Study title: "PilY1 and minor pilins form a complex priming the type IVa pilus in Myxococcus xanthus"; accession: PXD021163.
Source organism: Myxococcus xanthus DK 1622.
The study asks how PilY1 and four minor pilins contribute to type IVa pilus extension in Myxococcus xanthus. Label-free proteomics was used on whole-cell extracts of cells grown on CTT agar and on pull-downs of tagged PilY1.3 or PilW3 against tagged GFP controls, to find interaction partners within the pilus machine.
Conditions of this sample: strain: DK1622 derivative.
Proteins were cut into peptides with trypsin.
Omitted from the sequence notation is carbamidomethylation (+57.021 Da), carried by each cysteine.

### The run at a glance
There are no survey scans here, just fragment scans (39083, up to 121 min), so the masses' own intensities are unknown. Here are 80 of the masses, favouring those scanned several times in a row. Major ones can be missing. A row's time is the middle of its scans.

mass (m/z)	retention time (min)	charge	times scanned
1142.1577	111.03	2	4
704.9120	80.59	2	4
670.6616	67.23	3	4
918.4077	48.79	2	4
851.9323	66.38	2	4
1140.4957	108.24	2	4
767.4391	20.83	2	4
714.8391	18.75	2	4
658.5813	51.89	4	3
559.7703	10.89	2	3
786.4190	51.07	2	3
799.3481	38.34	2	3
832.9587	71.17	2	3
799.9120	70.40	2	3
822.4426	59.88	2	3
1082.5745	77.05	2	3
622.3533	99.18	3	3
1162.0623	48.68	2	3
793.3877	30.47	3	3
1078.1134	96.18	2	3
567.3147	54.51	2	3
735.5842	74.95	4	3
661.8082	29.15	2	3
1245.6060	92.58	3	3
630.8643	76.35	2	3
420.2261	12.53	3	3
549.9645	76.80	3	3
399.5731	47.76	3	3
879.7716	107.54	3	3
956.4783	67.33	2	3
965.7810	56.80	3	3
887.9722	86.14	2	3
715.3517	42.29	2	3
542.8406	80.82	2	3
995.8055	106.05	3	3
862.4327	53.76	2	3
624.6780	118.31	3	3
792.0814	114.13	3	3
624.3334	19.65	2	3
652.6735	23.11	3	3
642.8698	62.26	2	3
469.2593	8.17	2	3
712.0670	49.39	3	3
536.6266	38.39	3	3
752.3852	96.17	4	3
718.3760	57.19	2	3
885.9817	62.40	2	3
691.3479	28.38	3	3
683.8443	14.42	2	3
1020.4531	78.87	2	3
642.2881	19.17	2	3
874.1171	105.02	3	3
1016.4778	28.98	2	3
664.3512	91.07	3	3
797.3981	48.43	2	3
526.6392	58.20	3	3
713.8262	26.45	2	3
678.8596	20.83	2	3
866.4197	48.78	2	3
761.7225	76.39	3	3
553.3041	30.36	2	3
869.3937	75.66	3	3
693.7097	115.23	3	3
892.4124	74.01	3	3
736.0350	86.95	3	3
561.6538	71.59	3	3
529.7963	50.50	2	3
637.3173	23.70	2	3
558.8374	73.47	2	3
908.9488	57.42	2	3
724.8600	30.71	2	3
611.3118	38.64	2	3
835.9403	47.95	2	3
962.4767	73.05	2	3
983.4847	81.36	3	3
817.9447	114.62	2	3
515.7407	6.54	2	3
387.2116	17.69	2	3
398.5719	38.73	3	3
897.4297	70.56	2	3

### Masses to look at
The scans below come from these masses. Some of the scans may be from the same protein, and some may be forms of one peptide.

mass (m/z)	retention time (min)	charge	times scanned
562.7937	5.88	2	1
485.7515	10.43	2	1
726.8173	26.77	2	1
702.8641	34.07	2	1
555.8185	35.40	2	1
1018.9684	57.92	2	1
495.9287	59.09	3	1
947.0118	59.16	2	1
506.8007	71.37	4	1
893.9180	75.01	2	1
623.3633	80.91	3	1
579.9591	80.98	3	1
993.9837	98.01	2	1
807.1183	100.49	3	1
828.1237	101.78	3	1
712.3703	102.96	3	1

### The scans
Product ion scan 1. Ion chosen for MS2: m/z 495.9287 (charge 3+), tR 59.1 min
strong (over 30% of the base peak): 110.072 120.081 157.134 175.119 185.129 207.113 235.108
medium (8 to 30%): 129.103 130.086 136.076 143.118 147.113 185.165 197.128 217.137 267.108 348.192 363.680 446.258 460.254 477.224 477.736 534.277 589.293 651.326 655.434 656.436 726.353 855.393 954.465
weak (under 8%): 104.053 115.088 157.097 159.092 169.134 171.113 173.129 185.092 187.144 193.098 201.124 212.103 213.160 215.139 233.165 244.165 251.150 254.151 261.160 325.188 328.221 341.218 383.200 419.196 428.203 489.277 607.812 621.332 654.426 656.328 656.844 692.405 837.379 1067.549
Peak identities:
mz,ion
110.072,Imm-H
120.081,Imm-F
143.118,GL-CO internal
157.134,a2
171.113,GL internal
173.129,LS-CO internal
175.119,y1
185.129,b2
185.165,LV-CO internal
201.124,LS internal
207.113,SF-CO internal
213.160,LV internal
233.165,FL-CO internal
235.108,SF internal
244.165,a3
254.151,b3-H2O
261.160,FL internal
267.108,EH internal
348.192,LSF internal
363.680,y6²⁺
419.196,y7-H2O²⁺
428.203,y7²⁺
460.254,y4
477.736,y8²⁺
534.277,y9²⁺
589.293,y5
607.812,y10²⁺
651.326,y11²⁺
656.328,b12²⁺
726.353,y6
837.379,y7-H2O
855.393,y7
954.465,y8
1067.549,y9
Ranking:
* ALSFLVEHEGLDR | 99%

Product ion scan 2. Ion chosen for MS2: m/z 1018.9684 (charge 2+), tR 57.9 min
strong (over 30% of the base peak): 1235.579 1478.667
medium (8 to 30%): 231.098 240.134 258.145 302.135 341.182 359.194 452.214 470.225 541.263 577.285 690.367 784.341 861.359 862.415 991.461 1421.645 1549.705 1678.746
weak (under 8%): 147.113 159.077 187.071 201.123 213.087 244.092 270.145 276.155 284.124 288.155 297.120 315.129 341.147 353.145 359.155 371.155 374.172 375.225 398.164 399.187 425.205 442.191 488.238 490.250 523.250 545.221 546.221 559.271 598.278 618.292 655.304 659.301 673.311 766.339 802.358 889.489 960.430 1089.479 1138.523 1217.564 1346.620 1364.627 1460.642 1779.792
Peak identities:
mz,ion
147.113,y1
159.077,b2
187.071,GE internal
201.123,VT internal
213.087,TE-H2O internal
231.098,TE internal
240.134,b3-H2O
244.092,GGE internal
258.145,b3
270.145,SVT-H2O internal
276.155,y2
284.124,GEP internal
288.155,SVT internal
302.135,TEA internal
315.129,EAGG internal
341.147,GGEP internal
341.182,b4-H2O
359.155,TEAG internal
359.194,b4
374.172,EPF internal
375.225,y3
470.225,b5-H2O
488.238,b5
490.250,y4
541.263,b6-H2O
546.221,PFEGD internal
559.271,b6
577.285,y5
598.278,b7-H2O
618.292,y11²⁺
655.304,b8-H2O
659.301,PFEGDL internal
673.311,b8
690.367,y6
766.339,y15-H2O²⁺
784.341,b9-H2O
802.358,b9
862.415,y8
991.461,y9
1138.523,y10
1217.564,y11-H2O
1235.579,y11
1346.620,y12-H2O
1364.627,y12
1421.645,y13
1460.642,b15
1478.667,y14
1549.705,y15
1678.746,y16
1779.792,y17
Ranking:
* ASVTEAGGEPFEGDLSDVEK | 99%

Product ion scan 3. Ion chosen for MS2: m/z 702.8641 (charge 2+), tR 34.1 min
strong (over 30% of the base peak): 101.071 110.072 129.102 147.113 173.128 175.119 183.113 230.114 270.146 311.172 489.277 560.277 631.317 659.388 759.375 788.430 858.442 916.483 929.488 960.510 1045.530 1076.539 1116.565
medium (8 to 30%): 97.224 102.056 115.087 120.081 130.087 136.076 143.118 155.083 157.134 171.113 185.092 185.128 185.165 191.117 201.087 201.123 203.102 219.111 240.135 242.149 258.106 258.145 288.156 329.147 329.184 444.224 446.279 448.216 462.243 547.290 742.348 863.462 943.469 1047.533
Peak identities:
mz,ion
101.071,Imm-Q
102.056,Imm-E
120.081,Imm-F
173.128,a2
175.119,y1
183.113,b2-H2O
201.123,b2
311.172,b3-H2O
329.147,AAGE internal
329.184,b3
448.216,TQFA internal
547.290,b5
560.277,y6
631.317,y7
742.348,y8-NH3
759.375,y8
858.442,y9
929.488,y10
1076.539,y11
Ranking:
* VTQFAVQAGAAGER | 99%

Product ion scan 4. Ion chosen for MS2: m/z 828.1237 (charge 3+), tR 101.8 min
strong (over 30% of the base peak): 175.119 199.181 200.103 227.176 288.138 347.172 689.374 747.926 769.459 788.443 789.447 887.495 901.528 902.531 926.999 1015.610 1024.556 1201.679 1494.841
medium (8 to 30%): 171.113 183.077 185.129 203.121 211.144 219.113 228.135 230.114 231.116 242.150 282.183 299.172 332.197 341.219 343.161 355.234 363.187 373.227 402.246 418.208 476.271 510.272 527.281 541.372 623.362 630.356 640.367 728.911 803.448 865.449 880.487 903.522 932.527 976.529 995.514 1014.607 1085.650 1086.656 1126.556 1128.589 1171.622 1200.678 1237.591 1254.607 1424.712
Peak identities:
mz,ion
175.119,y1
183.077,b2-NH3
200.103,b2
332.197,FAL internal
343.161,LDN internal
347.172,b3
402.246,y3
418.208,b4
630.356,b6
747.926,y13²⁺
803.448,y14-H2O²⁺
887.495,y8
926.999,b17²⁺
976.529,y17²⁺
1024.556,y9
1171.622,y10
1494.841,y13
Ranking:
* AQFALVTQEPLLFHGTVLDNLR | 99%
Likely also present: LLAGVDAILVPGGFGVR [z=2] - b2 227.176, b4 355.234, b7 640.367, y7 689.374, y8 788.443, y9 901.528, y10 1014.607, y11 1085.650, y12 1200.678

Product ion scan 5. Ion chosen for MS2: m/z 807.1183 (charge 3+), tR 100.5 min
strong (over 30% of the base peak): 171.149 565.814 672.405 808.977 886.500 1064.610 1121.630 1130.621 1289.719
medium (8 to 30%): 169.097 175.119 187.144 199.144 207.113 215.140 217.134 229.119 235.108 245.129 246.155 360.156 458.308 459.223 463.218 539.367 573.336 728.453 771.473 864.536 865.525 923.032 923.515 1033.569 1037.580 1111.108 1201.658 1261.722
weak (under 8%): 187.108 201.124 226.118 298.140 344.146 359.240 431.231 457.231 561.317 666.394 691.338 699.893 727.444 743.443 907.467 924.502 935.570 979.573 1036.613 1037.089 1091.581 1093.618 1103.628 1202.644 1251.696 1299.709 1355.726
Peak identities:
mz,ion
169.097,PA internal
171.149,a2
175.119,y1
199.144,b2
201.124,LD-CO internal
217.134,PF-CO internal
226.118,GPA internal
229.119,LD internal
245.129,PF internal
246.155,y2
359.240,y3
360.156,PFD internal
458.308,y4
459.223,PFDV internal
539.367,b5
561.317,b11²⁺
565.814,y10²⁺
573.336,y5
672.405,y6
771.473,y7
864.536,b8
886.500,y8
935.570,b9
1033.569,y9
1036.613,a10
1064.610,b10
1103.628,b11-H2O
1111.108,y21²⁺
1121.630,b11
1130.621,y10
1201.658,y11
1261.722,a13
1289.719,b13
1355.726,y13
Ranking:
* VVLARPLDAEGPAPFDVVDVLAR | 99%

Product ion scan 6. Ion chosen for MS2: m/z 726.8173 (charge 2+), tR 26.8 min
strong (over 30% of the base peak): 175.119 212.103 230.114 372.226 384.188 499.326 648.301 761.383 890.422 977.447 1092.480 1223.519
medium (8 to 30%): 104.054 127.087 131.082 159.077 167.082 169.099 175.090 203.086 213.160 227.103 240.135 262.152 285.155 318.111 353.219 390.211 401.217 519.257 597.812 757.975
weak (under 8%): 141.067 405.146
Peak identities:
mz,ion
104.054,Imm-M
131.082,a2
141.067,b2-H2O
159.077,b2
175.090,AM-CO internal
175.119,y1
203.086,AM internal
212.103,b3-H2O
230.114,b3
262.152,y2
318.111,AMD internal
390.211,y3
405.146,SAMD internal
519.257,y4
648.301,y5
761.383,y6
890.422,y7
977.447,y8
1092.480,y9
1223.519,y10
Ranking:
* ASAMDSELEEQSR | 99%

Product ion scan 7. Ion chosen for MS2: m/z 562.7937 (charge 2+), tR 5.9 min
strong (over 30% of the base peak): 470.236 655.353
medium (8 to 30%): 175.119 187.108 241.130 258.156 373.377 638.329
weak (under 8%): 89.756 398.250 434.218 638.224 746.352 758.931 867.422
Peak identities:
mz,ion
175.119,y1
241.130,b2-NH3
258.156,b2
434.218,y8²⁺
470.236,b4
638.329,b6
655.353,y6
867.422,y8
Ranking:
* TRPDPAPSQR | 90%

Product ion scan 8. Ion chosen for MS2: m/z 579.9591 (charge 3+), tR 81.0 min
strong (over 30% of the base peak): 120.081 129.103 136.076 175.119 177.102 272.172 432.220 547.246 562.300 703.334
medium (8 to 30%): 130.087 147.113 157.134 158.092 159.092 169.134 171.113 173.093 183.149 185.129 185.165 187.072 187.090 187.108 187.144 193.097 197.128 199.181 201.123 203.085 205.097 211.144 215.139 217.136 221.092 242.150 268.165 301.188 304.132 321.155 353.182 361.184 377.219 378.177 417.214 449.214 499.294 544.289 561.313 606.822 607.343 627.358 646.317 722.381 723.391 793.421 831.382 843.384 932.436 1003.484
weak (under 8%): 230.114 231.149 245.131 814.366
Peak identities:
mz,ion
120.081,Imm-F
157.134,LA-CO internal
158.092,y1-NH3
173.093,TA internal
175.119,y1
177.102,a2
185.129,LA internal
187.072,DA internal
187.090,b2-H2O
187.144,IT-CO internal
197.128,IT-H2O internal
203.085,AM internal
205.097,b2
215.139,IT internal
217.136,ML-CO internal
230.114,TQ internal
245.131,ML internal
304.132,TAM internal
361.184,y3
417.214,ITAM internal
432.220,y4
547.246,y5
646.317,y6
703.334,y7
814.366,y8-NH3
831.382,y8
932.436,y9
1003.484,y10
Ranking:
* GFITAMLATQGVDAGER picked at isotope +1 | 99%

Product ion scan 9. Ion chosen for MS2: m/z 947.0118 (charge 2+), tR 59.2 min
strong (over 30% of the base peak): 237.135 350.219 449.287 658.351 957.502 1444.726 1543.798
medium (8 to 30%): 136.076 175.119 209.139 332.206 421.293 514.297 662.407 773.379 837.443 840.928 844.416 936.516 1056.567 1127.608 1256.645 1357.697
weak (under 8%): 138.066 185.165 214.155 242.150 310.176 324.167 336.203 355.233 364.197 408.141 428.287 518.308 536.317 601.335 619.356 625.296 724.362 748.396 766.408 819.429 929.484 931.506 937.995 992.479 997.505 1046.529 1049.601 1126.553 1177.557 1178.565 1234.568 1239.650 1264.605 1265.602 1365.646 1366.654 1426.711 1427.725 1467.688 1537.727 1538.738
Peak identities:
mz,ion
175.119,y1
185.165,a2
209.139,VH-CO internal
237.135,VH internal
324.167,HVS internal
332.206,b3-H2O
336.203,VHV internal
350.219,b3
355.233,AVLA internal
421.293,a4
449.287,b4
514.297,y4
518.308,b5-H2O
536.317,b5
601.335,y5
619.356,b6-H2O
658.351,y6
748.396,b7-H2O
766.408,b7
773.379,y7
819.429,b8-H2O
837.443,b8
840.928,y16²⁺
844.416,y8
936.516,b9
937.995,p-H2O²⁺
957.502,y9
1049.601,b10
1056.567,y10
1127.608,y11
1256.645,y12
1357.697,y13
1426.711,y14-H2O
1427.725,y14-H2O 13C
1444.726,y14
1543.798,y15
Ranking:
* LVHVSTEAVLADGSPLER | 99%
Likely also present: YEDFTLEGYDPHPAIK [z=2] - b3 408.141, y4 428.287, y9 997.505, y10 1126.553

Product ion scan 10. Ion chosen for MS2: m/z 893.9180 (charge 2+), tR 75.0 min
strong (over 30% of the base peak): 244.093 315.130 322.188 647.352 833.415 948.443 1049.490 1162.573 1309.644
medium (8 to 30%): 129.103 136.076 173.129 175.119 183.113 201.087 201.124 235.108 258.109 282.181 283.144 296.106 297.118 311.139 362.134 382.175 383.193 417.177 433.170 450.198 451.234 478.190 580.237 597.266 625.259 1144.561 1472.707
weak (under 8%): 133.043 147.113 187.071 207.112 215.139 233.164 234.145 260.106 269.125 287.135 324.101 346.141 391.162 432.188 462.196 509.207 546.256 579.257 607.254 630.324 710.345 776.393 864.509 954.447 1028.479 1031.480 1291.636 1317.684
Peak identities:
mz,ion
136.076,Imm-Y
175.119,y1
187.071,GE internal
201.087,EA internal
207.112,AY-CO internal
215.139,LT internal
235.108,AY internal
244.093,b3
258.109,GEA internal
283.144,YF-CO internal
287.135,a4
297.118,b4-H2O
311.139,YF internal
315.130,b4
322.188,y2
382.175,AYF internal
383.193,GEPV internal
450.198,a5
451.234,y3
478.190,b5
597.266,a6
607.254,b6-H2O
625.259,b6
630.324,y5-NH3
647.352,y5
776.393,y6
833.415,y7
948.443,y8
1031.480,y9-H2O
1049.490,y9
1144.561,y10-H2O
1162.573,y10
1291.636,y11-H2O
1309.644,y11
1472.707,y12
Ranking:
* GGEAYFLTDGEPVEFR | 99%

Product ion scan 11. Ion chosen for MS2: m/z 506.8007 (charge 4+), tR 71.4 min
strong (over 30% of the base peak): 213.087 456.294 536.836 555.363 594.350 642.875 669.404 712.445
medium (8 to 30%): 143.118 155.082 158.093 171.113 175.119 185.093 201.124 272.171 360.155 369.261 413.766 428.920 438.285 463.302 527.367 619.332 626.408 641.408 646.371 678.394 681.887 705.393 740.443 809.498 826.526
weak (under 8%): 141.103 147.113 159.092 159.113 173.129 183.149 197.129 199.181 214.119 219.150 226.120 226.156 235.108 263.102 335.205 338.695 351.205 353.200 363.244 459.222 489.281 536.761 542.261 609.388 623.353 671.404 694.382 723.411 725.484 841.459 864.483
Peak identities:
mz,ion
158.093,y1-NH3
173.129,LS-CO internal
175.119,y1
185.093,PD-CO internal
201.124,LS internal
213.087,PD internal
214.119,VN internal
235.108,DF-CO internal
263.102,DF internal
272.171,y2
335.205,b6²⁺
360.155,PDF internal
363.244,y6²⁺
369.261,b3
413.766,y7²⁺
428.920,y11³⁺
438.285,b4-H2O
456.294,b4
459.222,PDFV internal
463.302,y8²⁺
527.367,a5
536.836,y9²⁺
555.363,b5
594.350,y10²⁺
609.388,y5-NH3
626.408,y5
641.408,a6
642.875,y11²⁺
669.404,b6
678.394,y12²⁺
712.445,a7
723.411,b7-NH3
725.484,y6
740.443,b7
809.498,y7-NH3
826.526,y7
Ranking:
* RVLSVNAPDFVTVVVRPR | 99%

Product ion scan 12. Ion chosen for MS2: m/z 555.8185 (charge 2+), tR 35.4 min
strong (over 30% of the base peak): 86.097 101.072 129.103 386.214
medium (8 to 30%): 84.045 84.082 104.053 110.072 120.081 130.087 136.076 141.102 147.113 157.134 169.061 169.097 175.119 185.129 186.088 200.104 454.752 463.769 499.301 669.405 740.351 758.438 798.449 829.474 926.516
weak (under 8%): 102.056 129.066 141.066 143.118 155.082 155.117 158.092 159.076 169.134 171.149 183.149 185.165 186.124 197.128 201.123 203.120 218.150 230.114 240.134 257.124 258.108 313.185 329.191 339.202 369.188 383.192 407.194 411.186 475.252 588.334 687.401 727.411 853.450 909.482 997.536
Peak identities:
mz,ion
84.045,Imm-E-H2O
86.097,Imm-L/I
101.072,Imm-Q
102.056,Imm-E
155.082,GP internal
157.134,a2
158.092,y1-NH3
175.119,y1
185.129,b2
200.104,AQ internal
230.114,QE-CO internal
258.108,QE internal
313.185,b3
329.191,y3
369.188,y4-NH3
386.214,y4
454.752,y9-H2O²⁺
499.301,y5
669.405,y7
798.449,y8
909.482,y9-NH3
926.516,y9
997.536,y10
Ranking:
* LAQEGLIGPGR | 99%
Likely also present: ANPAAVIQEAK [z=2] - y1 147.113, b2 186.088, y2 218.150, y4 475.252, y5 588.334, y6 687.401, y7 758.438, y8 829.474

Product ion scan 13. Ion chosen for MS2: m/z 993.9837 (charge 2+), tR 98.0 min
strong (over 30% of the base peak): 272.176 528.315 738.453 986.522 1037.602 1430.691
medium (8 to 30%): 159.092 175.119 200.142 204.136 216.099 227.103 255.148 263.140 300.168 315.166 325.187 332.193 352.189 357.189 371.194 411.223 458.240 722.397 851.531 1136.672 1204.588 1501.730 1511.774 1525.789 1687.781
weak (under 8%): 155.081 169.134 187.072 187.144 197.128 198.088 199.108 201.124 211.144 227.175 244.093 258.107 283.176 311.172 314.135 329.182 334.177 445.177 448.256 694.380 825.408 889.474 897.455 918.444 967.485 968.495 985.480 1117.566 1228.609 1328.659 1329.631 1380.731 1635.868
Peak identities:
mz,ion
155.081,PG internal
159.092,Imm-W
175.119,y1
187.072,GE internal
199.108,PE-CO internal
227.103,PE internal
258.107,GEA internal
272.176,a2
300.168,b2
314.135,PES internal
357.189,b3
371.194,LGEA internal
445.177,PESM internal
889.474,y8
985.480,p-NH3²⁺
986.522,y9
1117.566,y10
1204.588,y11
1430.691,y13
1501.730,y14
1687.781,y16
Ranking:
* WLGEAPESMPGPWFGGIR | 99%

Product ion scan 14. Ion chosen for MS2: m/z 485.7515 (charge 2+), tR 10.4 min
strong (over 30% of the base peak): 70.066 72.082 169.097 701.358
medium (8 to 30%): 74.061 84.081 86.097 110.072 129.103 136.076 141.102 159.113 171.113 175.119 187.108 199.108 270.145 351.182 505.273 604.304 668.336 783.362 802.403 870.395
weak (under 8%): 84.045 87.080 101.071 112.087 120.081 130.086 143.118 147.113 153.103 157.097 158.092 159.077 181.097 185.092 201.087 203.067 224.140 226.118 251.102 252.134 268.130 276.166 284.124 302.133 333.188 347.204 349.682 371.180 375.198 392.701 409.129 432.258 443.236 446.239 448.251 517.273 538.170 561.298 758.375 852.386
Peak identities:
mz,ion
70.066,Imm-P
74.061,Imm-T
84.045,Imm-E-H2O
112.087,Imm-R-NH3
141.102,a2
158.092,y1-NH3
169.097,b2
175.119,y1
252.134,b3-H2O
270.145,b3
351.182,y7²⁺
375.198,y3
392.701,y8-H2O²⁺
446.239,y4
517.273,y5
604.304,y6
701.358,y7
802.403,y8
Ranking:
* APTPSAAAER | 99%
Likely also present: VSDYGTATR [z=2] - b2 187.108, y2 276.166, b3 302.133, y3 347.204, y4 448.251, y5 505.273, y6 668.336, y7 783.362, y8 870.395

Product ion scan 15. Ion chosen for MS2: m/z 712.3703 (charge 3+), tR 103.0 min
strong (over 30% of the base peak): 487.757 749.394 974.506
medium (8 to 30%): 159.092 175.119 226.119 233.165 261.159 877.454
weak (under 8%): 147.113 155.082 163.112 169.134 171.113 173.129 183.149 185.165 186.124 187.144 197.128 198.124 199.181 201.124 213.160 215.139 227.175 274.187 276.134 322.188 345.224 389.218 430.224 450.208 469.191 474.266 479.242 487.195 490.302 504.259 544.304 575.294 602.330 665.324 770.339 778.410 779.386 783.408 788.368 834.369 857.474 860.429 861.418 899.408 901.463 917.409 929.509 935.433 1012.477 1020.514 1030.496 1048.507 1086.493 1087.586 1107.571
Peak identities:
mz,ion
159.092,Imm-W
171.113,AV internal
173.129,SL-CO internal
175.119,y1
198.124,PQ-CO internal
199.181,LL-CO internal
201.124,SL internal
226.119,PQ internal
227.175,LL internal
233.165,a2
261.159,b2
274.187,y2
276.134,QF internal
345.224,y3
430.224,y7-H2O²⁺
474.266,y4
479.242,y8-NH3²⁺
487.757,y8²⁺
504.259,b4
544.304,y9²⁺
575.294,b5
602.330,y5
749.394,y6
860.429,y7-NH3
877.454,y7
917.409,b9-H2O
935.433,b9
974.506,y8
1020.514,a10
1030.496,b10-H2O
1048.507,b10
1087.586,y9
Ranking:
* FIWGAGDTSLLPQFQEAVR | 99%

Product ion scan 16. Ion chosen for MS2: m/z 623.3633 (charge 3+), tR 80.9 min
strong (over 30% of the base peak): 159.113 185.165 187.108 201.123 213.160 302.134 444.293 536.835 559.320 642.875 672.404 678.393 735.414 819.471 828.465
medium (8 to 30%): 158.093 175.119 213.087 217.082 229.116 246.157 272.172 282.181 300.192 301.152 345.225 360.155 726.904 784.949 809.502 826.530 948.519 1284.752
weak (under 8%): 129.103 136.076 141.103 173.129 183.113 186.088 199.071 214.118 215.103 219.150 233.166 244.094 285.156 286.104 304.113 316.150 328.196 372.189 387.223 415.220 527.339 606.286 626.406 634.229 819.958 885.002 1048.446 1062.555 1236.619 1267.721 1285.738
Against scan 11, this peptide measures about 156.11 Da lighter. Recurring here: scan 11's y1, y2, y5, y7, y9²⁺, y11²⁺ and y12²⁺. Shifted by that mass: that scan's b3 to 213.160 (b2 here), b4 to 300.192 (b3 here).
Peak identities:
mz,ion
158.093,y1-NH3
173.129,LS-CO internal
175.119,y1
183.113,LS-H2O internal
185.165,a2
186.088,NA internal
201.123,LS internal
213.087,PD internal
213.160,b2
214.118,VN internal
272.172,y2
282.181,b3-H2O
285.156,VNA internal
300.192,b3
301.152,SVN internal
360.155,PDF internal
372.189,SVNA internal
527.339,y4
536.835,y9²⁺
626.406,y5
642.875,y11²⁺
678.393,y12²⁺
726.904,y13-NH3²⁺
735.414,y13²⁺
784.949,y14²⁺
809.502,y7-NH3
819.958,y15-NH3²⁺
826.530,y7
828.465,y15²⁺
885.002,y16²⁺
1267.721,y11-NH3
1284.752,y11
Ranking:
* VLSVNAPDFVTVVVRPR | 99%
Likely also present: SVDISESSNEFLDVVAR [z=3] - b2 187.108, y2 246.157, b3 302.134, y3 345.225, b4 415.220, y4 444.293, y5 559.320, y6 672.404, y7 819.471, y8 948.519, b10 1048.446, y9 1062.555, y11 1236.619

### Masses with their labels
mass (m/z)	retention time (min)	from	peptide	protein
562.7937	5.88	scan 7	TRPDPAPSQR	Glyoxalase (Q1DA78)
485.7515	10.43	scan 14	APTPSAAAER	xseA
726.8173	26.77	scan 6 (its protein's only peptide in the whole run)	ASAMDSELEEQSR	Uncharacterized protein (Q1DA11) (rests on one peptide)
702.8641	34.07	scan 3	VTQFAVQAGAAGER	ABC transporter, permease/ATP-binding protein (Q1D395)
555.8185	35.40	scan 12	LAQEGLIGPGR	xseA
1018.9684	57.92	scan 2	ASVTEAGGEPFEGDLSDVEK	NAD dependent epimerase/dehydratase family protein (Q1D036)
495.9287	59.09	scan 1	ALSFLVEHEGLDR	isochorismate synthase (Q1D6K2)
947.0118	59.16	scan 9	LVHVSTEAVLADGSPLER	NAD dependent epimerase/dehydratase family protein (Q1D036)
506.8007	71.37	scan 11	RVLSVNAPDFVTVVVRPR	NAD dependent epimerase/dehydratase family protein (Q1D036)
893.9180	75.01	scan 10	GGEAYFLTDGEPVEFR	NAD dependent epimerase/dehydratase family protein (Q1D036)
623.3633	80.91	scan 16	VLSVNAPDFVTVVVRPR	NAD dependent epimerase/dehydratase family protein (Q1D036)
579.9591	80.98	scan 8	GFITAMLATQGVDAGER picked at isotope +1	NAD dependent epimerase/dehydratase family protein (Q1D036)
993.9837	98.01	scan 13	WLGEAPESMPGPWFGGIR	isochorismate synthase (Q1D6K2)
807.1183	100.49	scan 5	VVLARPLDAEGPAPFDVVDVLAR	isochorismate synthase (Q1D6K2)
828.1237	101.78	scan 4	AQFALVTQEPLLFHGTVLDNLR	ABC transporter, permease/ATP-binding protein (Q1D395)
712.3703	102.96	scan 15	FIWGAGDTSLLPQFQEAVR	NAD dependent epimerase/dehydratase family protein (Q1D036)

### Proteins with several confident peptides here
- Scans 1, 5 and 13: 3 peptides of isochorismate synthase (MXAN_3527, Q1D6K2). These scans cover residues 78-95, 197-219 and 353-365 of its 436 residues.
- Scans 2, 8, 9, 10, 11, 15 and 16: 7 peptides of NAD dependent epimerase/dehydratase family protein (MXAN_5850, Q1D036). These scans cover residues 41-60, 110-127, 152-188 and 223-255 of its 334 residues.
- Scans 3 and 4: 2 peptides of ABC transporter, permease/ATP-binding protein (MXAN_4716, Q1D395). These scans cover residues 310-323 and 423-444 of its 594 residues.
- Scans 12 and 14: 2 peptides of Exodeoxyribonuclease 7 large subunit (xseA, Q1D3G0). These scans cover residues 115-125 and 249-258 of its 500 residues.